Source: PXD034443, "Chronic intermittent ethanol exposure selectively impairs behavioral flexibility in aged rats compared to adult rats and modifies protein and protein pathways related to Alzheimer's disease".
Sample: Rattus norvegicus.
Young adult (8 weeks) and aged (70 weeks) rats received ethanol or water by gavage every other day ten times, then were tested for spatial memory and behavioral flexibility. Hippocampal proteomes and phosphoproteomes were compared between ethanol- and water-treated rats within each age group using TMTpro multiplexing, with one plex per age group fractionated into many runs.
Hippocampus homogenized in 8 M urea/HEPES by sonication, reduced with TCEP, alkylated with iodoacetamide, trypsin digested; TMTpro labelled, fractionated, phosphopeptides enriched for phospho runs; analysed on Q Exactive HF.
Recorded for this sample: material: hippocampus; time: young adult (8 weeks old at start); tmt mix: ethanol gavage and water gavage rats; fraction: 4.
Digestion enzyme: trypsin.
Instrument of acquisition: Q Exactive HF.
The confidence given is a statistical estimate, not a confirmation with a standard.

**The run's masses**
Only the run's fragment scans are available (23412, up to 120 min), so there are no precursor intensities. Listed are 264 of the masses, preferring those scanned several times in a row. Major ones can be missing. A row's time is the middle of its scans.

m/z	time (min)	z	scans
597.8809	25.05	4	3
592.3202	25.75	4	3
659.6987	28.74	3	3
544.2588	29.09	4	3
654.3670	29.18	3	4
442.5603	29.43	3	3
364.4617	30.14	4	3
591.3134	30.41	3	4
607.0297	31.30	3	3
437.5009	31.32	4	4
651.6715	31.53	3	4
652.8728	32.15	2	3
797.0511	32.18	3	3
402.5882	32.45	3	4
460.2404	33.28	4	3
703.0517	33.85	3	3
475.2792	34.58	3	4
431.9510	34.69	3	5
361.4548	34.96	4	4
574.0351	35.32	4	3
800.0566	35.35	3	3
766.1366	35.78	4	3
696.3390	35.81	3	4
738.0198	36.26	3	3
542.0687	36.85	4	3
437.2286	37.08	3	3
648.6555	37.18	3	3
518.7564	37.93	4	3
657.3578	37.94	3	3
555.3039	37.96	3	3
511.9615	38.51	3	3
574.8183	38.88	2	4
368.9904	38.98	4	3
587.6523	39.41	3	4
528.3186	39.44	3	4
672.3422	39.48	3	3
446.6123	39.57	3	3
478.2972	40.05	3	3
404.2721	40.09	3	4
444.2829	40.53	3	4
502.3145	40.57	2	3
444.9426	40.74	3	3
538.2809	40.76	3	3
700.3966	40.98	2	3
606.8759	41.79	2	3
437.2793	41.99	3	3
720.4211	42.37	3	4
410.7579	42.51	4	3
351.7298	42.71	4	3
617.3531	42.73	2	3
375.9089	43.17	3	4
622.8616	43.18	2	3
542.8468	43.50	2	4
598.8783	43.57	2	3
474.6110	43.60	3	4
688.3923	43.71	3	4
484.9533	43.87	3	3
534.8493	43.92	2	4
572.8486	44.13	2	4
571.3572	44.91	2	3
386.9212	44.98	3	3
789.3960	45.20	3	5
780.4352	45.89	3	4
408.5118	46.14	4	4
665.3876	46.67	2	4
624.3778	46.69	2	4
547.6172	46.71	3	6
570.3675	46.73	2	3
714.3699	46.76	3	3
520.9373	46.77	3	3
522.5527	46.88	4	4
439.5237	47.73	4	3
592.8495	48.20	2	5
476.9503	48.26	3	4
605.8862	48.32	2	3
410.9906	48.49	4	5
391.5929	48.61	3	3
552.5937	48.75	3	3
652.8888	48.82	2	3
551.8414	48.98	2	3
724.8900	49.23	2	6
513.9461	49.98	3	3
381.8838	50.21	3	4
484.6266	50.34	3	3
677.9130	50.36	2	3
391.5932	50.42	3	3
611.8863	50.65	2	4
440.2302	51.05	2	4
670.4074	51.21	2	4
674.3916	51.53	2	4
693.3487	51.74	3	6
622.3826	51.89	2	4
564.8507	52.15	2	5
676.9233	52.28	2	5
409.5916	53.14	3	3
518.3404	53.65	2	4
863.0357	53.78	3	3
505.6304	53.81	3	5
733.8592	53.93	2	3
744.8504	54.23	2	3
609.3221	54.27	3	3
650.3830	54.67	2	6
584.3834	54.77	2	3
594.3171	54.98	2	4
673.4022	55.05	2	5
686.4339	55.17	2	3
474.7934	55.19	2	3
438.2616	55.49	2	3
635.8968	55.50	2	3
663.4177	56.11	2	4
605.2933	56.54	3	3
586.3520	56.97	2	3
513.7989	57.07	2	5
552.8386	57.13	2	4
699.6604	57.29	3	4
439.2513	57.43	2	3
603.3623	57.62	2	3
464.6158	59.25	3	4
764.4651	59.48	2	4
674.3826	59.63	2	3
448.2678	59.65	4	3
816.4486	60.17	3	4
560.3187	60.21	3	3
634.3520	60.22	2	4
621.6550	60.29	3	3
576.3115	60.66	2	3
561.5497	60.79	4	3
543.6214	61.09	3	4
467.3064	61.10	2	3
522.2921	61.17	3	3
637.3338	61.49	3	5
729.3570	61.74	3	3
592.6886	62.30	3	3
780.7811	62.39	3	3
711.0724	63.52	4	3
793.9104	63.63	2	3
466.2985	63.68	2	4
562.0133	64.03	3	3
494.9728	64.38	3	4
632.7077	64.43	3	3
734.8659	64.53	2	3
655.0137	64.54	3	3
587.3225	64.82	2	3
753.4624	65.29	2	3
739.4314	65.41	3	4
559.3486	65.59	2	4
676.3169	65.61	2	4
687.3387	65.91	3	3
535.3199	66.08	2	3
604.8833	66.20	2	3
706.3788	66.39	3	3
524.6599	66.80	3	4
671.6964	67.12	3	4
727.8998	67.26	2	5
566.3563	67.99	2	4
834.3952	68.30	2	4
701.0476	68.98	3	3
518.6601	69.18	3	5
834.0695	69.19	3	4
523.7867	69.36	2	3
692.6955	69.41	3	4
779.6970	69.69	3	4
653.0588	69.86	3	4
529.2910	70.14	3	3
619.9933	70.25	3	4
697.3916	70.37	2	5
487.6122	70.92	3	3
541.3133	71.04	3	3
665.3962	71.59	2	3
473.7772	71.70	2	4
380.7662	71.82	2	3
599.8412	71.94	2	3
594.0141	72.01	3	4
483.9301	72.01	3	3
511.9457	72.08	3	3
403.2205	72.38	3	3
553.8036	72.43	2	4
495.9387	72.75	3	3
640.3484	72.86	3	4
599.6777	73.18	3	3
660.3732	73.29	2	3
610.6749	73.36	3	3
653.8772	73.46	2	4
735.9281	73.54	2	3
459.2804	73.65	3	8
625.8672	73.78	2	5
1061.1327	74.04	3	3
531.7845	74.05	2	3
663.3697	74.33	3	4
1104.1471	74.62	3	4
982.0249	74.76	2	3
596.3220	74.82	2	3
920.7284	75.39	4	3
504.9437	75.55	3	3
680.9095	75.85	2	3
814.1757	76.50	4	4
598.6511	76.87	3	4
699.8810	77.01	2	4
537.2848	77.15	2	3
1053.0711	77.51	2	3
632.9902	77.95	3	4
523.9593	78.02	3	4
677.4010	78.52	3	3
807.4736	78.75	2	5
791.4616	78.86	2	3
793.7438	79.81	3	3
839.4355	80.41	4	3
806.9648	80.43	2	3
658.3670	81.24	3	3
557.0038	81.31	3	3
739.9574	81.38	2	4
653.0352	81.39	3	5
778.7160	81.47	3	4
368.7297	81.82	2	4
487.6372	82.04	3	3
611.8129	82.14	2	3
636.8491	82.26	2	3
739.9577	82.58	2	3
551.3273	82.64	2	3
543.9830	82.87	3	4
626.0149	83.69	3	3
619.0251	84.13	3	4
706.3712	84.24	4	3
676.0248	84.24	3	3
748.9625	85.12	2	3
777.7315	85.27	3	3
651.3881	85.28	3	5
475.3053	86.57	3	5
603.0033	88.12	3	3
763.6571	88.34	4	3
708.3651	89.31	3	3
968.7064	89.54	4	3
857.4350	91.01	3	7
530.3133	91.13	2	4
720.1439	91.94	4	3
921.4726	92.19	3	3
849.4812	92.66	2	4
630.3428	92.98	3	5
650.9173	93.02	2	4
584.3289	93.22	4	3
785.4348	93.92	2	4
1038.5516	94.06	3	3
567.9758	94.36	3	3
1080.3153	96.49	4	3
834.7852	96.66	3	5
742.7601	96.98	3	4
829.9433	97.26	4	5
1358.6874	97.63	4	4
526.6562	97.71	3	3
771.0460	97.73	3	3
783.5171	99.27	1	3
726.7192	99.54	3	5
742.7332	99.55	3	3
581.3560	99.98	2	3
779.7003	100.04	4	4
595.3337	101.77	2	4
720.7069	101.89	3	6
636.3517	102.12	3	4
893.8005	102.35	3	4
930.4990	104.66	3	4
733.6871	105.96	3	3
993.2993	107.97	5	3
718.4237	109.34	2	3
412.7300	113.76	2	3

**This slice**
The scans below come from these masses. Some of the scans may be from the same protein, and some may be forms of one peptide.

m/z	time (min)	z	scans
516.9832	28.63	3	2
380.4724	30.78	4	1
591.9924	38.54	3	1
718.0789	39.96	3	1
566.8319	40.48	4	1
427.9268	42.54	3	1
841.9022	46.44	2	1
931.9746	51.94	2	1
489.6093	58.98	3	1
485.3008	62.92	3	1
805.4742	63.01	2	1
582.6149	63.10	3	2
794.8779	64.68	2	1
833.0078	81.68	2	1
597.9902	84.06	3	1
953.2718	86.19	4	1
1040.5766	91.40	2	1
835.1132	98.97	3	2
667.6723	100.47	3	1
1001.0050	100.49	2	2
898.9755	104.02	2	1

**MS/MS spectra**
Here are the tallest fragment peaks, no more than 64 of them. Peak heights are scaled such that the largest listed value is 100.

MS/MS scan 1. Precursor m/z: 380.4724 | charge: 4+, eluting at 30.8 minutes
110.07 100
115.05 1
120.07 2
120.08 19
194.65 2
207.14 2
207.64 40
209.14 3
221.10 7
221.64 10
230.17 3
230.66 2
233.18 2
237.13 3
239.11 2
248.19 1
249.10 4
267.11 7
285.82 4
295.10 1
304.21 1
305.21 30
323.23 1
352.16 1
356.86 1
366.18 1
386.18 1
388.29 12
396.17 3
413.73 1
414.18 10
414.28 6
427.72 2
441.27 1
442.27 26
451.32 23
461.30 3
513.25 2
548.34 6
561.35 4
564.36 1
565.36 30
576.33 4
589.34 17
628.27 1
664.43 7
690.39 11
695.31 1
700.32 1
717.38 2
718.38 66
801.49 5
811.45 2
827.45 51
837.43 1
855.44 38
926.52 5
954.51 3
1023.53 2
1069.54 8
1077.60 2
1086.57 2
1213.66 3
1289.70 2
Fragment annotation: {"451.32": "y1 +K(tmtpro)", "565.36": "y2 +N", "664.43": "y3 +V", "801.49": "y4 +H", "1077.60": "y6 +FE", "442.27": "b1 +(tmtpro)-H", "221.64": "b1(2+)", "589.34": "b2 +F", "718.38": "b3 +E", "855.44": "b4 +H", "285.82": "b4(3+)", "954.51": "b5 +V", "356.86": "b6(3+) +N", "548.34": "y2-NH3", "837.43": "b4-H2O", "414.28": "a1", "561.35": "a2", "690.39": "a3", "827.45": "a4", "926.52": "a5", "209.14": "internal-HV-CO", "237.13": "internal-HV", "239.11": "internal-EH-CO", "249.10": "internal-EH-H2O", "267.11": "internal-EH", "366.18": "internal-EHV", "396.17": "internal-FEH-H2O", "414.18": "internal-FEH", "513.25": "internal-FEHV", "110.07": "imm H", "120.08": "imm F", "305.21": "whole tag"}
Putative peptide: (tmtpro)-HFEHVNK(tmtpro), 99%
From: Phosphodiesterase (Pde8b, A0A8I5ZTX5)

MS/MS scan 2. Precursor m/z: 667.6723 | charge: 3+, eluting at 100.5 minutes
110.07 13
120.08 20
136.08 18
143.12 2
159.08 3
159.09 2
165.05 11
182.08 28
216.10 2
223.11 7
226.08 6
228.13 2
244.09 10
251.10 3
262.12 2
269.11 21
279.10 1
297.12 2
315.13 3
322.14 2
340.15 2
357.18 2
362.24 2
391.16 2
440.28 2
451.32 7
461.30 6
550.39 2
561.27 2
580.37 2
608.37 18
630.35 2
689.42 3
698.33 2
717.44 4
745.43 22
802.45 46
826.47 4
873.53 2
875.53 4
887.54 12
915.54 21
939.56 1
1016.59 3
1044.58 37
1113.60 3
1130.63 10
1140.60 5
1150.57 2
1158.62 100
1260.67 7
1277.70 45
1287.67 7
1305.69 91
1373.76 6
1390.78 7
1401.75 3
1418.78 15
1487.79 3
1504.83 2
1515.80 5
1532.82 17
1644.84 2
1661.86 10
Fragment annotation: {"182.08": "y1 +Y", "269.11": "y2 +S", "340.15": "y3 +A", "362.24": "b1 +(tmtpro)-G", "461.30": "b2 +V", "608.37": "b3 +F", "745.43": "b4 +H", "802.45": "b5 +G", "915.54": "b6 +I", "1044.58": "b7 +E", "1158.62": "b8 +N", "1305.69": "b9 +F", "1418.78": "b10 +I", "1532.82": "b11 +N", "1661.86": "b12 +E", "251.10": "y2-H2O", "322.14": "y3-H2O", "1140.60": "b8-H2O", "1287.67": "b9-H2O", "1401.75": "b10-NH3", "1515.80": "b11-NH3", "1644.84": "b12-NH3", "580.37": "a3", "717.44": "a4", "887.54": "a6", "1016.59": "a7", "1130.63": "a8", "1277.70": "a9", "1390.78": "a10", "1504.83": "a11", "159.08": "internal-AS", "216.10": "internal-EN-CO", "226.08": "internal-EN-H2O", "228.13": "internal-IN", "244.09": "internal-EN", "262.12": "internal-NF", "297.12": "internal-NEA-H2O", "315.13": "internal-NEA", "357.18": "internal-IEN", "391.16": "internal-ENF", "110.07": "imm H", "120.08": "imm F", "136.08": "imm Y"}
Putative peptide: (tmtpro)-GVFHGIENFINEASY, 99%
From: Glutamate dehydrogenase 1, mitochondrial (Glud1, P10860)

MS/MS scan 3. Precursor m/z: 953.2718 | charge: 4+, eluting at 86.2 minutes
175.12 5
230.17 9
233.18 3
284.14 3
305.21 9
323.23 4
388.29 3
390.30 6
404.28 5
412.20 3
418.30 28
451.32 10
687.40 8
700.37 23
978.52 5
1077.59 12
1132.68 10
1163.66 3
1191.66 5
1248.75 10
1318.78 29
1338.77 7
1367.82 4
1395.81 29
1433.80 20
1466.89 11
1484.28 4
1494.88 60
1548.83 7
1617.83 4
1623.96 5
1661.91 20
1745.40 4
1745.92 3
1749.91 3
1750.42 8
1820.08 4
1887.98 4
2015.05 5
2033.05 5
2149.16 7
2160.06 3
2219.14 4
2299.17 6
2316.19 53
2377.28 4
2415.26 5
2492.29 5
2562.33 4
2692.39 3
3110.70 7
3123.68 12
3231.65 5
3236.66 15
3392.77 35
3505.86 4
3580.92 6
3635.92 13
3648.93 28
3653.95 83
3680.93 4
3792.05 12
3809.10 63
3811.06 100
Fragment annotation: {"175.12": "y1 +R", "700.37": "y6", "1132.68": "y7 +K(tmtpro)", "1318.78": "y9 +SV", "1433.80": "y10 +D", "1548.83": "y11 +D", "1661.91": "y12 +L", "2033.05": "y15 +QQD", "2219.14": "y16 +W", "2316.19": "y17 +P", "2415.26": "y18 +V", "2562.33": "y19 +F", "3123.68": "y21 +K(tmtpro)E", "3392.77": "y24 +PGD", "418.30": "b1 +(tmtpro)-L", "687.40": "b4 +PGD", "1248.75": "b6 +K(tmtpro)E", "1395.81": "b7 +F", "1494.88": "b8 +V", "2149.16": "b13", "2377.28": "b15 +LD", "2492.29": "b16 +D", "3110.70": "b19 +SVK(tmtpro)", "1887.98": "y14-NH3", "2015.05": "y15-H2O", "2299.17": "y17-NH3", "390.30": "a1", "1367.82": "a7", "1466.89": "a8", "284.14": "internal-PW", "412.20": "internal-PWQ", "978.52": "internal-PGDK(tmtpro)EF", "305.21": "whole tag"}
Putative peptide: (tmtpro)-LPGDK(tmtpro)EFVPWQQDLDDSVK(tmtpro)PTQQAR, 99%
From: 5'-AMP-activated protein kinase subunit beta-2 (Prkab2, Q9QZH4)

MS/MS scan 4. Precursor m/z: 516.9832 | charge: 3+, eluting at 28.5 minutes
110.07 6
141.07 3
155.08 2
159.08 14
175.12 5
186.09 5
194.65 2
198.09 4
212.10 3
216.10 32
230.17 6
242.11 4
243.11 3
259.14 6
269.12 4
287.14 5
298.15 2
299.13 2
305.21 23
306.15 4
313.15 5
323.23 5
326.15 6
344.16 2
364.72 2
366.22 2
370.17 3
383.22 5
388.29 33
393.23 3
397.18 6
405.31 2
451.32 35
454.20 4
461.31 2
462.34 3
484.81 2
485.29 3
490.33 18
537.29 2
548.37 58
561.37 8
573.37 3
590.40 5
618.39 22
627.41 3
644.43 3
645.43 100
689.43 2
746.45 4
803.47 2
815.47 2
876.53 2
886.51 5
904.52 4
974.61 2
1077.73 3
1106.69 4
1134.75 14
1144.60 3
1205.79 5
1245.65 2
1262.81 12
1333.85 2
Fragment annotation: {"451.32": "y1 +K(tmtpro)", "548.37": "y2 +P", "645.43": "y3 +P", "1077.73": "y4 +K(tmtpro)", "1134.75": "y5 +G", "1205.79": "y6 +A", "1262.81": "y7 +G", "1333.85": "y8 +A", "159.08": "b2 +TG", "216.10": "b3 +G", "287.14": "b4 +A", "344.16": "b5 +G", "904.52": "b8 +AGK(tmtpro)", "627.41": "y3-H2O", "141.07": "b2-H2O", "198.09": "b3-H2O", "269.12": "b4-H2O", "326.15": "b5-H2O", "397.18": "b6-H2O", "454.20": "b7-H2O", "886.51": "b8-H2O", "259.14": "a4", "876.53": "a8", "186.09": "internal-GGA", "243.11": "internal-GGAG", "462.34": "internal-GK(tmtpro)-CO", "490.33": "internal-GK(tmtpro)", "561.37": "internal-AGK(tmtpro)", "618.39": "internal-GAGK(tmtpro)", "305.21": "whole tag"}
Putative peptide: TGGAGAGK(tmtpro)PPK(tmtpro), 99%
From: Potassium voltage-gated channel subfamily KQT member 2 (Kcnq2, O88943)

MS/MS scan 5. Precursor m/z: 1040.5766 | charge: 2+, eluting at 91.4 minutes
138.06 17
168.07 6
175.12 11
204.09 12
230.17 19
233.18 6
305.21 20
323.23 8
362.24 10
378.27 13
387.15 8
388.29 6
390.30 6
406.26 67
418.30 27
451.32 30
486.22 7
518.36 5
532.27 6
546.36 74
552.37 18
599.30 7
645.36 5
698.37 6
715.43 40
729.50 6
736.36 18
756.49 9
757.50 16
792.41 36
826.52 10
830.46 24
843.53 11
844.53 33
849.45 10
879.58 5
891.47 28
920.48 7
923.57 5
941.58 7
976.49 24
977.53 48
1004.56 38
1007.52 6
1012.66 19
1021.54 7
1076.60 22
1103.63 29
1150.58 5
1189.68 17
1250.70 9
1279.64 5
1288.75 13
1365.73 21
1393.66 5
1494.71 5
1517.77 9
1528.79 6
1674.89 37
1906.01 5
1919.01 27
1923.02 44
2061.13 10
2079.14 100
Fragment annotation: {"451.32": "y1 +K(tmtpro)", "552.37": "y2 +T", "715.43": "y3 +Y", "830.46": "y4 +D", "977.53": "y5 +F", "1076.60": "y6 +V", "1189.68": "y7 +L", "1288.75": "y8 +V", "1674.89": "y12", "406.26": "b1 +(tmtpro)-T", "792.41": "b5", "891.47": "b6 +V", "1004.56": "b7 +L", "1103.63": "b8 +V", "1250.70": "b9 +F", "1365.73": "b10 +D", "1528.79": "b11 +Y", "378.27": "a1", "387.15": "internal-PSSD", "486.22": "internal-PSSDV", "599.30": "internal-PSSDVL", "305.21": "whole tag"}
Putative peptide: (tmtpro)-TPSSDVLVFDYTK(tmtpro), 99%
From: Histone-binding protein RBBP7 (Rbbp7, Q71UF4)

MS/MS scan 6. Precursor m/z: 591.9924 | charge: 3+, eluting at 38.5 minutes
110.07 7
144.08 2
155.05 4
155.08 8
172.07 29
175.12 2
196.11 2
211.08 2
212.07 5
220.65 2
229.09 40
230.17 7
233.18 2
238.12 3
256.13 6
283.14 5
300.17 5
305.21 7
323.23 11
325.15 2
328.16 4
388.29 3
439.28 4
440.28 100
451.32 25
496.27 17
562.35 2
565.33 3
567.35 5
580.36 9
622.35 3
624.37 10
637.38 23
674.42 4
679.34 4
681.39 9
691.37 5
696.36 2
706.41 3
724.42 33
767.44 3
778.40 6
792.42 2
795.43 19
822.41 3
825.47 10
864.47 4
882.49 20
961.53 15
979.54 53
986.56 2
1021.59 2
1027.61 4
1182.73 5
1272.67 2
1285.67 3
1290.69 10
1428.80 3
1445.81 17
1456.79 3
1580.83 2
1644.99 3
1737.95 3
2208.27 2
Fragment annotation: {"451.32": "y1 +K(tmtpro)", "580.36": "y2 +E", "637.38": "y3 +G", "724.42": "y4 +S", "825.47": "y5 +T", "882.49": "y6 +G", "979.54": "y7 +P", "795.43": "b5", "562.35": "y2-H2O", "706.41": "y4-H2O", "864.47": "y6-H2O", "961.53": "y7-H2O", "778.40": "b5-NH3", "767.44": "a5", "238.12": "internal-PGT-H2O", "256.13": "internal-PGT", "305.21": "whole tag"}
Putative peptide: (tmtpro)-NGGVYPGTSGEK(tmtpro), 95%
From: Potassium voltage-gated channel subfamily KQT member 2 (Kcnq2, O88943)

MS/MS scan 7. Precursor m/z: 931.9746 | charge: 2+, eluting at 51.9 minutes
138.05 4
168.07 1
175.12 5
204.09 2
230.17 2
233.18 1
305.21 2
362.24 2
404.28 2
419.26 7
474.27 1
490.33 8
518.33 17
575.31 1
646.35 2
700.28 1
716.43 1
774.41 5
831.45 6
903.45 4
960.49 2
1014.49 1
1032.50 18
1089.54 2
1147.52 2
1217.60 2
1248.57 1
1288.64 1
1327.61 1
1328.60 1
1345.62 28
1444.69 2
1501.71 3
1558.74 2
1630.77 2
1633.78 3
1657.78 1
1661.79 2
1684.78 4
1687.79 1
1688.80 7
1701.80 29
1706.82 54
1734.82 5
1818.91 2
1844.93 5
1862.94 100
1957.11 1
Fragment annotation: {"175.12": "y1 +R", "474.27": "y4 +GLE", "575.31": "y5 +T", "646.35": "y6 +A", "774.41": "y7 +Q", "903.45": "y8 +E", "1032.50": "y9 +E", "1147.52": "y10 +D", "1248.57": "y11 +T", "1345.62": "y12 +P", "1444.69": "y13 +V", "1501.71": "y14 +G", "362.24": "b1 +(tmtpro)-G", "419.26": "b2 +G", "518.33": "b3 +V", "716.43": "b5 +PT", "831.45": "b6 +D", "960.49": "b7 +E", "1089.54": "b8 +E", "1217.60": "b9 +Q", "1288.64": "b10 +A", "1014.49": "y9-H2O", "1327.61": "y12-H2O", "1328.60": "y12-NH3", "490.33": "a3", "1862.94": "precursor", "700.28": "internal-PTDEEQ", "305.21": "whole tag"}
Putative peptide: (tmtpro)-GGVPTDEEQATGLER, 99%
From: Cytochrome c oxidase subunit 5B, mitochondrial (Cox5b, P12075)

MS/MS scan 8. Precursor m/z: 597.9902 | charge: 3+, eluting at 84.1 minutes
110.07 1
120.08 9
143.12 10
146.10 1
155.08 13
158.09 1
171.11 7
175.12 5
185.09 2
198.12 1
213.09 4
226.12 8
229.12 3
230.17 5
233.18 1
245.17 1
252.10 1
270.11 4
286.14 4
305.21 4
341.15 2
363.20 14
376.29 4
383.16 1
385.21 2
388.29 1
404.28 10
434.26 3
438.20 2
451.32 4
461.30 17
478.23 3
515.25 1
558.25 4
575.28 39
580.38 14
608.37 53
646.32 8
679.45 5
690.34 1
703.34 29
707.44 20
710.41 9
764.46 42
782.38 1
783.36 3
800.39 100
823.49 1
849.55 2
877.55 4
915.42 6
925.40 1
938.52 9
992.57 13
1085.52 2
Fragment annotation: {"175.12": "y1 +R", "363.20": "y3 +ST", "478.23": "y4 +D", "575.28": "y5 +P", "646.32": "y6 +A", "703.34": "y7 +G", "800.39": "y8 +P", "915.42": "y9 +D", "1085.52": "y11 +GL", "404.28": "b1 +(tmtpro)-V", "461.30": "b2 +G", "608.37": "b3 +F", "707.44": "b4 +V", "764.46": "b5 +G", "877.55": "b6 +L", "992.57": "b7 +D", "158.09": "y1-NH3", "558.25": "y5-NH3", "782.38": "y8-H2O", "783.36": "y8-NH3", "376.29": "a1", "580.38": "a3", "679.45": "a4", "849.55": "a6", "143.12": "internal-GL-CO", "155.08": "internal-PG", "171.11": "internal-GL", "185.09": "internal-DP-CO", "213.09": "internal-DP", "226.12": "internal-PGA", "229.12": "internal-LD", "270.11": "internal-DPG", "286.14": "internal-GLD", "341.15": "internal-DPGA", "385.21": "internal-VGLD", "438.20": "internal-PGAPD", "120.08": "imm F", "305.21": "whole tag"}
Putative peptide: (tmtpro)-VGFVGLDPGAPDSTR, 99%
From: Potassium voltage-gated channel subfamily KQT member 2 (Kcnq2, O88943)

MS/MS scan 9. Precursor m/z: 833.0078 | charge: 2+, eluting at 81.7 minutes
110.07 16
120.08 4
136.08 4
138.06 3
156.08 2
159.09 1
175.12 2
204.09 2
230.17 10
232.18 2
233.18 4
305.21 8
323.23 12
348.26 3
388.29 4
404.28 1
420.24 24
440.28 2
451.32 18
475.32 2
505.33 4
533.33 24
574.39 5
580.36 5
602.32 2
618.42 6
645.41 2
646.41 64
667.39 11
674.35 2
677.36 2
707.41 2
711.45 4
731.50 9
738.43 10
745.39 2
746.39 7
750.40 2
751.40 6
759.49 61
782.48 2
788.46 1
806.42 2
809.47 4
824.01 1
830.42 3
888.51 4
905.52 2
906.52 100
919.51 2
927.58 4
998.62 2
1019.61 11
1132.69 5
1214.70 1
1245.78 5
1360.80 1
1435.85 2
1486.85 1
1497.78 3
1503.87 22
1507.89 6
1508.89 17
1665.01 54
Fragment annotation: {"451.32": "y1 +K(tmtpro)", "580.36": "y2 +E", "667.39": "y3 +S", "738.43": "y4 +A", "809.47": "y5 +A", "906.52": "y6 +P", "1019.61": "y7 +I", "1132.69": "y8 +L", "1245.78": "y9 +I", "420.24": "b1 +(tmtpro)-D", "533.33": "b2 +I", "646.41": "b3 +L", "759.49": "b4 +I", "927.58": "b6 +PA", "998.62": "b7 +A", "1214.70": "b9 +SE", "888.51": "y6-H2O", "505.33": "a2", "618.42": "a3", "731.50": "a4", "824.01": "precursor-H2O(2+)", "1665.01": "precursor", "305.21": "whole tag"}
Putative peptide: (tmtpro)-DILIPAASEK(tmtpro), 99%
From: Glutamate dehydrogenase 1, mitochondrial (Glud1, P10860)

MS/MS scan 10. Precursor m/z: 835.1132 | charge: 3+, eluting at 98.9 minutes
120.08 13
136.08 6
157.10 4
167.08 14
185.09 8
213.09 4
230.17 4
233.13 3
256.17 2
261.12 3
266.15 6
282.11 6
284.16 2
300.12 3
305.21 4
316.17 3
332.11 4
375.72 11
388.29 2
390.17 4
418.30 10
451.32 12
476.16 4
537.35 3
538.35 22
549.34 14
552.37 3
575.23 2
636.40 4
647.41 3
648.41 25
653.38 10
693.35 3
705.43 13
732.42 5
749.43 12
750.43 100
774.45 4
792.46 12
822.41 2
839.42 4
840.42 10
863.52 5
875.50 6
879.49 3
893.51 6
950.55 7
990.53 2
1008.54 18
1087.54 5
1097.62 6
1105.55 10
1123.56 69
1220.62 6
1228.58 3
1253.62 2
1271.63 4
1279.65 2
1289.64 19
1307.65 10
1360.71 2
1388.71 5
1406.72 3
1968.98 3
Fragment annotation: {"451.32": "y1 +K(tmtpro)", "538.35": "y2 +S", "653.38": "y3 +D", "750.43": "y4 +P", "375.72": "y4(2+)", "863.52": "y5 +L", "950.55": "y6 +S", "1097.62": "y7 +F", "418.30": "b1 +(tmtpro)-I", "549.34": "b2 +M", "648.41": "b3 +V", "705.43": "b4 +G", "792.46": "b5 +S", "893.51": "b6 +T", "1008.54": "b7 +D", "1123.56": "b8 +D", "1220.62": "b9 +P", "1307.65": "b10 +S", "1406.72": "b11 +V", "732.42": "y4-H2O", "774.45": "b5-H2O", "875.50": "b6-H2O", "990.53": "b7-H2O", "1105.55": "b8-H2O", "1289.64": "b10-H2O", "1388.71": "b11-H2O", "1279.65": "a10", "157.10": "internal-VG", "167.08": "internal-PS-H2O", "185.09": "internal-PS", "213.09": "internal-DP", "266.15": "internal-PSV-H2O", "282.11": "internal-DPS-H2O", "284.16": "internal-PSV", "300.12": "internal-DPS", "332.11": "internal-TDD", "120.08": "imm F", "305.21": "whole tag"}
Putative peptide: (tmtpro)-IMVGSTDDPSVFSLPDSK(tmtpro), 99%
From: 5'-AMP-activated protein kinase subunit beta-2 (Prkab2, Q9QZH4)
Looks chimeric with: (tmtpro)-DWSFPYEFSYGADGGAK(tmtpro) (3+, m/z 835.75): y4 636.40, b3 693.35, b4 840.42, y7 879.49

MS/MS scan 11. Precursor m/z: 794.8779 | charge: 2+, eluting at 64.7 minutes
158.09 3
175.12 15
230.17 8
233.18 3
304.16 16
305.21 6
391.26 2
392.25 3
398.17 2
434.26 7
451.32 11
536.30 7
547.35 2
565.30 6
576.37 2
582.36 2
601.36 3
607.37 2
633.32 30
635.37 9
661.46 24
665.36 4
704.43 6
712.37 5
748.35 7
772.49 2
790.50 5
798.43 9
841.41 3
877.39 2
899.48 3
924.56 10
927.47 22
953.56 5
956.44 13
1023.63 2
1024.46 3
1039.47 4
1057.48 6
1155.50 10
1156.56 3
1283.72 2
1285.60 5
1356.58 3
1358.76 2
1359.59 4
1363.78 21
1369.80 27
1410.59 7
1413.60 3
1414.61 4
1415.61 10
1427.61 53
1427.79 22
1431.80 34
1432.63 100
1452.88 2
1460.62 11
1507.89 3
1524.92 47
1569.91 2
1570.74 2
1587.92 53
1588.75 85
Fragment annotation: {"175.12": "y1 +R", "304.16": "y2 +E", "633.32": "y5 +TVE", "748.35": "y6 +D", "877.39": "y7 +E", "1024.46": "y8 +F", "1155.50": "y9 +M", "434.26": "b1 +(tmtpro)-E", "565.30": "b2 +M", "712.37": "b3 +F", "841.41": "b4 +E", "956.44": "b5 +D", "1057.48": "b6 +T", "1156.56": "b7 +V", "1285.60": "b8 +E", "158.09": "y1-NH3", "1039.47": "b6-H2O", "1588.75": "precursor", "305.21": "whole tag"}
Putative peptide: (tmtpro)-EMFEDTVEER, 99%
From: Histone-binding protein RBBP7 (Rbbp7, Q71UF4)

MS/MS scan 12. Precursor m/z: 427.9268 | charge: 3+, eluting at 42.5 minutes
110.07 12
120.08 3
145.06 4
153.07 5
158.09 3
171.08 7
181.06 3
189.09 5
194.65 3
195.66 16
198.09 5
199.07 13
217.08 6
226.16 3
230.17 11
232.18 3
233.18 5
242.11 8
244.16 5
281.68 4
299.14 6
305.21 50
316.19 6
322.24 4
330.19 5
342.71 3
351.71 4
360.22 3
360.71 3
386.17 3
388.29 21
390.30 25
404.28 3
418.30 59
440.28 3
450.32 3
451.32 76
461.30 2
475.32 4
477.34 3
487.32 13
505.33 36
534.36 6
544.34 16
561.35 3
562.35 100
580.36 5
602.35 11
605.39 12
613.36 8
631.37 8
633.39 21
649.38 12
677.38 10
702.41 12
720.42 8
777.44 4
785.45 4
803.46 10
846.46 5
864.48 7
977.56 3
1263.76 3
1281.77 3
Fragment annotation: {"451.32": "y1 +K(tmtpro)", "226.16": "y1(2+)", "580.36": "y2 +E", "649.38": "y3 +S(-h2o)", "720.42": "y4 +A", "360.71": "y4(2+)", "777.44": "y5 +G", "864.48": "y6 +S", "418.30": "b1 +(tmtpro)-I", "505.33": "b2 +S", "562.35": "b3 +G", "633.39": "b4 +A", "702.41": "b5 +S(-h2o)", "281.68": "y2-H2O(2+)", "631.37": "y3-H2O", "316.19": "y3-H2O(2+)", "351.71": "y4-H2O(2+)", "846.46": "y6-H2O", "487.32": "b2-H2O", "544.34": "b3-H2O", "390.30": "a1", "477.34": "a2", "534.36": "a3", "605.39": "a4", "1281.77": "precursor", "145.06": "internal-SG", "171.08": "internal-S(-h2o)E-CO", "181.06": "internal-S(-h2o)E-H2O", "198.09": "internal-GAS(-h2o)", "199.07": "internal-S(-h2o)E", "305.21": "whole tag"}
Putative peptide: (tmtpro)-ISGAS(-h2o)EK(tmtpro), 90%
From: Glutamate dehydrogenase 1, mitochondrial (Glud1, P10860)

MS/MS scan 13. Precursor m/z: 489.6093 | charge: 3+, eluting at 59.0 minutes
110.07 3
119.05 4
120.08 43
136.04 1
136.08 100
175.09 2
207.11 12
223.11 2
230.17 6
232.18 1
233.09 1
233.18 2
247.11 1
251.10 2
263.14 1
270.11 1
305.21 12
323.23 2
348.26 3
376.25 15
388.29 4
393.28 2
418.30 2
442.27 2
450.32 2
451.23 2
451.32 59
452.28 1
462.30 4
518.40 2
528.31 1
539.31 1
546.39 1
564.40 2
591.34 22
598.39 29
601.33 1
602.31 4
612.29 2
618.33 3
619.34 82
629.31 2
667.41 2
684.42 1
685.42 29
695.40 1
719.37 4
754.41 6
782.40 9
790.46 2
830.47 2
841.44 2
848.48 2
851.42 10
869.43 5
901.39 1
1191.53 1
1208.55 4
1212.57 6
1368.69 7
Fragment annotation: {"451.32": "y1 +K(tmtpro)", "598.39": "y2 +F", "685.42": "y3 +S", "848.48": "y4 +Y", "376.25": "b1 +(tmtpro)-A", "619.34": "b3 +NE", "782.40": "b4 +Y", "869.43": "b5 +S", "667.41": "y3-H2O", "830.47": "y4-H2O", "601.33": "b3-H2O", "602.31": "b3-NH3", "851.42": "b5-H2O", "348.26": "a1", "462.30": "a2", "591.34": "a3", "754.41": "a4", "841.44": "a5", "223.11": "internal-YS-CO", "233.09": "internal-YS-H2O", "251.10": "internal-YS", "120.08": "imm F", "136.08": "imm Y", "305.21": "whole tag"}
Putative peptide: (tmtpro)-ANEYSFK(tmtpro), 99%
From: [Pyruvate dehydrogenase [acetyl-transferring]]-phosphatase 1, mitochondrial (Pdp1, O88483)

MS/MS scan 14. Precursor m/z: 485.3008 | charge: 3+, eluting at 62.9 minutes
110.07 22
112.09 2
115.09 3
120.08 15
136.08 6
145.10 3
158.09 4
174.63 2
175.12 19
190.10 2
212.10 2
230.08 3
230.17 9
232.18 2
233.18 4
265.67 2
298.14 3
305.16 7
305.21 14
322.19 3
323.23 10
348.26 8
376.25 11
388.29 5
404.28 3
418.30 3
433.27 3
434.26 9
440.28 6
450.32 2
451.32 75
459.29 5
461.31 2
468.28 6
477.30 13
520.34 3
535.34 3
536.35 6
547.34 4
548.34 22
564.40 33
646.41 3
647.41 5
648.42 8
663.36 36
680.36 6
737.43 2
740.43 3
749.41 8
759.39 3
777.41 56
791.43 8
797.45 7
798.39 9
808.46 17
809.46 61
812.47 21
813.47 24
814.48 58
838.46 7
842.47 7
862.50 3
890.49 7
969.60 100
Fragment annotation: {"451.32": "y1 +K(tmtpro)", "564.40": "y2 +I", "376.25": "b1 +(tmtpro)-A", "477.30": "b2 +T", "548.34": "b3 +A", "663.36": "b4 +D", "777.41": "b5 +N", "890.49": "b6 +L", "459.29": "b2-H2O", "759.39": "b5-H2O", "348.26": "a1", "520.34": "a3", "749.41": "a5", "862.50": "a6", "305.21": "whole tag"}
Putative peptide: (tmtpro)-ATADNLIK(tmtpro), 99%
From: Enoyl-CoA delta isomerase 1, mitochondrial (Eci1, P23965)

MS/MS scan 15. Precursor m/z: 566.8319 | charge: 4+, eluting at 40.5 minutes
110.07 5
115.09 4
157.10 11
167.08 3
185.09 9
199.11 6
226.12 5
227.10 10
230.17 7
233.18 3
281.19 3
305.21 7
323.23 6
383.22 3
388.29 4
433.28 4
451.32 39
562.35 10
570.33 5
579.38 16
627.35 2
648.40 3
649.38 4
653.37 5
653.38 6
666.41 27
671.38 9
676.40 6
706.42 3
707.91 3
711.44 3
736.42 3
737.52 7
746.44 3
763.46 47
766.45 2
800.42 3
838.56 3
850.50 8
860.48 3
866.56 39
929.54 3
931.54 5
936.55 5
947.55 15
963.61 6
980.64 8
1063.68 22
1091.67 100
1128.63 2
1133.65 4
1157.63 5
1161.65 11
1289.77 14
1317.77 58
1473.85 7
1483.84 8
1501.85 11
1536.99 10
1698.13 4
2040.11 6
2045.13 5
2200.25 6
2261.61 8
Fragment annotation: {"451.32": "y1 +K(tmtpro)", "579.38": "y2 +Q", "666.41": "y3 +S", "763.46": "y4 +P", "850.50": "y5 +S", "947.55": "y6 +P", "737.52": "b1 +(tmtpro)-K(tmtpro)", "866.56": "b2 +E", "963.61": "b3 +P", "1091.67": "b4 +Q", "1317.77": "b6 +PE", "707.91": "b7(2+) +P", "1501.85": "b8 +S", "562.35": "y2-NH3", "648.40": "y3-H2O", "649.38": "y3-NH3", "746.44": "y4-NH3", "929.54": "y6-H2O", "1483.84": "b8-H2O", "838.56": "a2", "1063.68": "a4", "1289.77": "a6", "1473.85": "a8", "157.10": "internal-PS-CO", "167.08": "internal-PS-H2O", "185.09": "internal-PS", "199.11": "internal-EP-CO", "226.12": "internal-PQ", "227.10": "internal-EP", "305.21": "whole tag"}
Putative peptide: (tmtpro)-K(tmtpro)EPQPEPSPSQK(tmtpro), 99%
From: Potassium voltage-gated channel subfamily KQT member 2 (Kcnq2, O88943)

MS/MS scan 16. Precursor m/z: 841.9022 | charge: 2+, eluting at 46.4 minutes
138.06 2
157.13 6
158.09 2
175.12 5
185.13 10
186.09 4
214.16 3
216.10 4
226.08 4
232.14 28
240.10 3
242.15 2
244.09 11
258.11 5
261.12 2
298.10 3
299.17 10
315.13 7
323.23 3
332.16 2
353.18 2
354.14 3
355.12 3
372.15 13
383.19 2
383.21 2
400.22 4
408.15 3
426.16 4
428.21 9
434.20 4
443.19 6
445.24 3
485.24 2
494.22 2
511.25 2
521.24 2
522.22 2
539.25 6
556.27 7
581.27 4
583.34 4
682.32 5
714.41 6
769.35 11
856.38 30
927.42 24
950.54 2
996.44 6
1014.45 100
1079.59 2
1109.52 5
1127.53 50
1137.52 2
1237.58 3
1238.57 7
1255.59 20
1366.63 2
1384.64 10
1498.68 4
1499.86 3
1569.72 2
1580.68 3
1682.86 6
Fragment annotation: {"175.12": "y1 +R", "232.14": "y2 +G", "434.20": "y4 +SD", "581.27": "y5 +F", "682.32": "y6 +T", "769.35": "y7 +S", "856.38": "y8 +S", "927.42": "y9 +A", "1014.45": "y10 +S", "1127.53": "y11 +I", "1255.59": "y12 +Q", "1384.64": "y13 +E", "1498.68": "y14 +N", "1569.72": "y15 +A", "185.13": "b2 +IA", "299.17": "b3 +N", "428.21": "b4 +E", "556.27": "b5 +Q", "158.09": "y1-NH3", "996.44": "y10-H2O", "1109.52": "y11-H2O", "1237.58": "y12-H2O", "1238.57": "y12-NH3", "1366.63": "y13-H2O", "539.25": "b5-NH3", "157.13": "a2", "400.22": "a4", "186.09": "internal-AN", "214.16": "internal-QI-CO", "216.10": "internal-NE-CO", "226.08": "internal-NE-H2O", "240.10": "internal-EQ-H2O", "242.15": "internal-QI", "244.09": "internal-NE", "258.11": "internal-EQ", "315.13": "internal-ANE", "354.14": "internal-NEQ-H2O", "372.15": "internal-NEQ", "443.19": "internal-ANEQ", "485.24": "internal-NEQI"}
Putative peptide: IANEQISASSTFSDGR, 99%
From: Neuropilin-2 (Nrp2, O35276)

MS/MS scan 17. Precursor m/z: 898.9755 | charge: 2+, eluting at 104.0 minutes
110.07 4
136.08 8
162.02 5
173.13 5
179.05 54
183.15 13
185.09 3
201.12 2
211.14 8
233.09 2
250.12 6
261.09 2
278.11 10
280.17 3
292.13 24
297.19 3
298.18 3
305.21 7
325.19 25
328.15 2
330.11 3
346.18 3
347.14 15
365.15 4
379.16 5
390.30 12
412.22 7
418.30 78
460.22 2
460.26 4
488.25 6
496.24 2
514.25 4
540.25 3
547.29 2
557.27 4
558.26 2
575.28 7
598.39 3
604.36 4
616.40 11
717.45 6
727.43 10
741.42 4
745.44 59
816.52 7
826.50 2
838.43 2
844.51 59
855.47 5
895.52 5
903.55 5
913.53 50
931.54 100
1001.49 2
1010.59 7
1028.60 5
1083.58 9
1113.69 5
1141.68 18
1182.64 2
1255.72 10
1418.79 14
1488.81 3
Fragment annotation: {"179.05": "y1 +C(cam)", "292.13": "y2 +L", "379.16": "y3 +S", "418.30": "b1 +(tmtpro)-L", "616.40": "b3 +PT", "745.44": "b4 +E", "844.51": "b5 +V", "931.54": "b6 +S", "1028.60": "b7 +P", "1141.68": "b8 +I", "1255.72": "b9 +N", "1418.79": "b10 +Y", "598.39": "b3-H2O", "727.43": "b4-H2O", "826.50": "b5-H2O", "913.53": "b6-H2O", "1010.59": "b7-H2O", "390.30": "a1", "717.45": "a4", "816.52": "a5", "903.55": "a6", "1113.69": "a8", "173.13": "internal-SL-CO", "183.15": "internal-PI-CO", "185.09": "internal-SP", "201.12": "internal-SL", "211.14": "internal-PI", "250.12": "internal-NY-CO", "278.11": "internal-NY", "280.17": "internal-SPI-H2O", "298.18": "internal-SPI", "325.19": "internal-PIN", "328.15": "internal-PTE", "347.14": "internal-NYS-H2O", "365.15": "internal-NYS", "412.22": "internal-SPIN", "488.25": "internal-PINY", "514.25": "internal-PTEVS", "575.28": "internal-PINYS", "136.08": "imm Y", "305.21": "whole tag"}
Putative peptide: (tmtpro)-LPTEVSPINYSLC(cam), 99%
From: Aminopeptidase (Npepps, F1M9V7)

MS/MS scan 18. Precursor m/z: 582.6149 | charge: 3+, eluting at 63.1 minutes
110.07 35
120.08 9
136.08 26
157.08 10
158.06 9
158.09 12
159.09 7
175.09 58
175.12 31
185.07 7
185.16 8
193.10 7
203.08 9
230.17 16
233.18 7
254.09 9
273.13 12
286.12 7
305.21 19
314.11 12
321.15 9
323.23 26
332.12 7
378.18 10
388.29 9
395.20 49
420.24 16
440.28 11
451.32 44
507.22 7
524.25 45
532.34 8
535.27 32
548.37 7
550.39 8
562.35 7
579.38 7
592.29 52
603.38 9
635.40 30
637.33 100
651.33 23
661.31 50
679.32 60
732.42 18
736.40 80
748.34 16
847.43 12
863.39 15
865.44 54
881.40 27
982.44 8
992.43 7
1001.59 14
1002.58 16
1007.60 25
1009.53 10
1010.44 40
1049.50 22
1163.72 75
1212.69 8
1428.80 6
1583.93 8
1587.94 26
Fragment annotation: {"175.12": "y1 +R", "395.20": "y3 +GY", "524.25": "y4 +E", "637.33": "y5 +I", "736.40": "y6 +V", "865.44": "y7 +E", "420.24": "b1 +(tmtpro)-D", "535.27": "b2 +D", "592.29": "b3 +G", "679.32": "b4 +S", "881.40": "b5 +W(ox)", "1010.44": "b6 +E", "158.09": "y1-NH3", "321.15": "y2-NH3", "378.18": "y3-NH3", "507.22": "y4-NH3", "847.43": "y7-H2O", "1049.50": "y8-H2O", "661.31": "b4-H2O", "863.39": "b5-H2O", "992.43": "b6-H2O", "651.33": "a4", "982.44": "a6", "314.11": "internal-W(ox)E-H2O", "332.12": "internal-W(ox)E", "136.08": "imm Y", "159.09": "imm W", "305.21": "whole tag"}
Putative peptide: (tmtpro)-DDGSW(ox)EVIEGYR, 90%
From: Glutamate dehydrogenase 1, mitochondrial (Glud1, P10860)

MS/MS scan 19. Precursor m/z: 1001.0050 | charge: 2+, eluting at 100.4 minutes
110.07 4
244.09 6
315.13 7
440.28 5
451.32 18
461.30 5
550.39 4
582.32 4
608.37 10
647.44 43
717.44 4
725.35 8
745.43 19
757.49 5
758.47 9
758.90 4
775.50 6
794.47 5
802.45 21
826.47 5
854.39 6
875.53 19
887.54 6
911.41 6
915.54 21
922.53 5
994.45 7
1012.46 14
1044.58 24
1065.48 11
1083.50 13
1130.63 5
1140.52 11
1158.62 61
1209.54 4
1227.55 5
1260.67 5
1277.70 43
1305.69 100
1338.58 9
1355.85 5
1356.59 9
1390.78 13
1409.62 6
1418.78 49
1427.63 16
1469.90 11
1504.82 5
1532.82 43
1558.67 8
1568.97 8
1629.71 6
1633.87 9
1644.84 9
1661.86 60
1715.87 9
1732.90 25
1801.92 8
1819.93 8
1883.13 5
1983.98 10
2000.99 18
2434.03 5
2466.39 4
The same neutral mass as scan 2, in a different charge state and at about the same time. The peaks in common include scan 2's b5, b6, b7, b8, b9, b10, b11 and b12.
Fragment annotation: {"461.30": "b2 +(tmtpro)-GV", "608.37": "b3 +F", "745.43": "b4 +H", "802.45": "b5 +G", "915.54": "b6 +I", "1044.58": "b7 +E", "1158.62": "b8 +N", "1305.69": "b9 +F", "1418.78": "b10 +I", "1532.82": "b11 +N", "1661.86": "b12 +E", "1732.90": "b13 +A", "1819.93": "b14 +S", "1644.84": "b12-NH3", "1715.87": "b13-NH3", "1801.92": "b14-H2O", "717.44": "a4", "887.54": "a6", "1130.63": "a8", "1277.70": "a9", "1390.78": "a10", "1504.82": "a11", "1633.87": "a12", "2000.99": "precursor", "244.09": "internal-EN", "315.13": "internal-NEA", "110.07": "imm H"}
Putative peptide: (tmtpro)-GVFHGIENFINEASY, 99%
From: Glutamate dehydrogenase 1, mitochondrial (Glud1, P10860)

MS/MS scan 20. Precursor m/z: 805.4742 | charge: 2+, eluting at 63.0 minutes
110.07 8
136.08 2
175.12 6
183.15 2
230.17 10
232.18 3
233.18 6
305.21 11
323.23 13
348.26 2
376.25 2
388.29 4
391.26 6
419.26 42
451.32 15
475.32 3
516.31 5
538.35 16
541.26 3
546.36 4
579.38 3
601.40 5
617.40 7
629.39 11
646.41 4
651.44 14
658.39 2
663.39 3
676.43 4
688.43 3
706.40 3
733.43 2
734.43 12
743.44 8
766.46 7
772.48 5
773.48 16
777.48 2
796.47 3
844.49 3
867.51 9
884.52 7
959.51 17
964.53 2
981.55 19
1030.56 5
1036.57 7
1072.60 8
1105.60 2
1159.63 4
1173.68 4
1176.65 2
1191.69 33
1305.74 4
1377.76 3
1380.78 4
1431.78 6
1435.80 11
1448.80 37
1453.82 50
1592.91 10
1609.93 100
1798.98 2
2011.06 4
Fragment annotation: {"451.32": "y1 +K(tmtpro)", "538.35": "y2 +S", "651.44": "y3 +I", "766.46": "y4 +D", "867.51": "y5 +T", "981.55": "y6 +N", "1191.69": "y8 +PI", "419.26": "b1 +(tmtpro)-N", "516.31": "b2 +P", "629.39": "b3 +I", "743.44": "b4 +N", "844.49": "b5 +T", "959.51": "b6 +D", "1072.60": "b7 +I", "1159.63": "b8 +S", "964.53": "y6-NH3", "1173.68": "y8-H2O", "391.26": "a1", "601.40": "a3", "796.47": "precursor-H2O(2+)", "1609.93": "precursor", "541.26": "internal-PINTD", "305.21": "whole tag"}
Putative peptide: (tmtpro)-NPINTDISK(tmtpro), 99%
From: Aquaporin-11 (Aqp11, Q8CHM1)

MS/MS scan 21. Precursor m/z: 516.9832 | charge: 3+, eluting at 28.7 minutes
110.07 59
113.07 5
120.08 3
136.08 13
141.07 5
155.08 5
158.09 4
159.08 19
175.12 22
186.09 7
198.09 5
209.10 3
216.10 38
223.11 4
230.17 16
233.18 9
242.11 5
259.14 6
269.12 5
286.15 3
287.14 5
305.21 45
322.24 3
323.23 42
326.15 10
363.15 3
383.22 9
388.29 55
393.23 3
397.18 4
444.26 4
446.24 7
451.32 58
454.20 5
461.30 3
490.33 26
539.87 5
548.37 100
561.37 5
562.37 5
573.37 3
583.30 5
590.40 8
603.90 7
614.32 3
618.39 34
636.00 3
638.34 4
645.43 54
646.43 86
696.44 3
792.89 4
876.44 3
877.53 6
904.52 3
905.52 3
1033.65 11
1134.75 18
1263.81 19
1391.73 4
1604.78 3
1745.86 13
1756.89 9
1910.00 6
The same precursor as scan 4 and at about the same time. Shared peaks include scan 4's b2, b3, b4, b8, y1, y2, y3 and y5.
Fragment annotation: {"451.32": "y1 +K(tmtpro)", "548.37": "y2 +P", "645.43": "y3 +P", "1134.75": "y5 +GK(tmtpro)", "159.08": "b2 +TG", "216.10": "b3 +G", "287.14": "b4 +A", "904.52": "b8", "141.07": "b2-H2O", "198.09": "b3-H2O", "269.12": "b4-H2O", "326.15": "b5-H2O", "397.18": "b6-H2O", "454.20": "b7-H2O", "259.14": "a4", "186.09": "internal-GGA", "561.37": "internal-AGK(tmtpro)", "618.39": "internal-GAGK(tmtpro)", "305.21": "whole tag", "905.52": "b8 iso1"}
Putative peptide: TGGAGAGK(tmtpro)PPK(tmtpro), 99%
From: Potassium voltage-gated channel subfamily KQT member 2 (Kcnq2, O88943)

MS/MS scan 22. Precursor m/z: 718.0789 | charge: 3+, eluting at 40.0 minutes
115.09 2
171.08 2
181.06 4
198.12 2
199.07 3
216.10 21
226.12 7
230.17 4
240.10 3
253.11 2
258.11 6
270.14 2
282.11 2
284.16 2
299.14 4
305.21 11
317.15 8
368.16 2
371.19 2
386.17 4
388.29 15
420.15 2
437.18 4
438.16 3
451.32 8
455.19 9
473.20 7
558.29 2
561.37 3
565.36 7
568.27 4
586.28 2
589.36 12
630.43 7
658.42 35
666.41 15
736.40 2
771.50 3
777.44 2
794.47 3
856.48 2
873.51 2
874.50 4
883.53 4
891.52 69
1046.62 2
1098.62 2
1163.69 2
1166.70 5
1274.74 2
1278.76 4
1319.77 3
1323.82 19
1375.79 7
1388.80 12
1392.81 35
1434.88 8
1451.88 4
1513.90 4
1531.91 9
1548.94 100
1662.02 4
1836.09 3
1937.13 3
Fragment annotation: {"451.32": "y1 +K(tmtpro)", "565.36": "y2 +N", "666.41": "y3 +T", "794.47": "y4 +Q", "891.52": "y5 +P", "1323.82": "y6 +K(tmtpro)", "1451.88": "y7 +Q", "1548.94": "y8 +P", "1662.02": "y9 +I", "1836.09": "y11 +SS", "1937.13": "y12 +T", "216.10": "b2 +SQ", "317.15": "b3 +T", "777.44": "y4-NH3", "873.51": "y5-H2O", "874.50": "y5-NH3", "1531.91": "y8-NH3", "199.07": "b2-NH3", "299.14": "b3-H2O", "386.17": "b4-H2O", "473.20": "b5-H2O", "586.28": "b6-H2O", "198.12": "internal-PQ-CO", "226.12": "internal-PQ", "561.37": "internal-QK(tmtpro)", "658.42": "internal-PQK(tmtpro)", "771.50": "internal-IPQK(tmtpro)", "883.53": "internal-PQK(tmtpro)PQ", "305.21": "whole tag"}
Putative peptide: SQTSSIPQK(tmtpro)PQTNK(tmtpro), 99%
From: Ubiquitin associated protein 2-like (Ubap2l, A0A8I5ZUK2)

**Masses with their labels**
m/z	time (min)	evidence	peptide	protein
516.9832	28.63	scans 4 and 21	TGGAGAGK(tmtpro)PPK(tmtpro)	Kcnq2
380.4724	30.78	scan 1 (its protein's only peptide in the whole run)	(tmtpro)-HFEHVNK(tmtpro)	Pde8b (rests on one peptide)
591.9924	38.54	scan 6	(tmtpro)-NGGVYPGTSGEK(tmtpro)	Kcnq2
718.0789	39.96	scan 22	SQTSSIPQK(tmtpro)PQTNK(tmtpro)	Ubap2l
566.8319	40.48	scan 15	(tmtpro)-K(tmtpro)EPQPEPSPSQK(tmtpro)	Kcnq2
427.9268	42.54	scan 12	(tmtpro)-ISGAS(-h2o)EK(tmtpro)	Glud1
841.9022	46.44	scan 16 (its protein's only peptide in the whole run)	IANEQISASSTFSDGR	Nrp2 (rests on one peptide)
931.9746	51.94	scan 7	(tmtpro)-GGVPTDEEQATGLER	Cox5b
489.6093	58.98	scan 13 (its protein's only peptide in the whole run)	(tmtpro)-ANEYSFK(tmtpro)	Pdp1 (rests on one peptide)
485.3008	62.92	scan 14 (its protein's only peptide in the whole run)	(tmtpro)-ATADNLIK(tmtpro)	Eci1 (rests on one peptide)
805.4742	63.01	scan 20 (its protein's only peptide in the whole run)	(tmtpro)-NPINTDISK(tmtpro)	Aqp11 (rests on one peptide)
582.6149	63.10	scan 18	(tmtpro)-DDGSW(ox)EVIEGYR	Glud1
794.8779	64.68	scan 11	(tmtpro)-EMFEDTVEER	Rbbp7
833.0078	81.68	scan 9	(tmtpro)-DILIPAASEK(tmtpro)	Glud1
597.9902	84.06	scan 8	(tmtpro)-VGFVGLDPGAPDSTR	Kcnq2
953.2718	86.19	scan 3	(tmtpro)-LPGDK(tmtpro)EFVPWQQDLDDSVK(tmtpro)PTQQAR	Prkab2
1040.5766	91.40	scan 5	(tmtpro)-TPSSDVLVFDYTK(tmtpro)	Rbbp7
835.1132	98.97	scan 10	(tmtpro)-IMVGSTDDPSVFSLPDSK(tmtpro)	Prkab2
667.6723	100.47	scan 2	(tmtpro)-GVFHGIENFINEASY	Glud1
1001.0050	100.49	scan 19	(tmtpro)-GVFHGIENFINEASY	Glud1
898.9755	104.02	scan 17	(tmtpro)-LPTEVSPINYSLC(cam)	Npepps

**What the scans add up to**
- Scans 2, 9, 12, 18 and 19: 4 peptides of Glutamate dehydrogenase 1, mitochondrial (Glud1, P10860). These scans cover residues 125-136, 275-289, 377-386 and 497-503 of its 558 residues.
- Scans 3 and 10: 2 peptides of 5'-AMP-activated protein kinase subunit beta-2 (Prkab2, Q9QZH4). These scans cover residues 34-76 of its 271 residues.
- Scans 4, 6, 8, 15 and 21: 4 peptides of Potassium voltage-gated channel subfamily KQT member 2 (Kcnq2, O88943). These scans cover residues 7-18, 22-36, 59-69 and 407-418 of its 852 residues.
- Scans 5 and 11: 2 peptides of Histone-binding protein RBBP7 (Rbbp7, Q71UF4). These scans cover residues 5-14 and 143-155 of its 425 residues.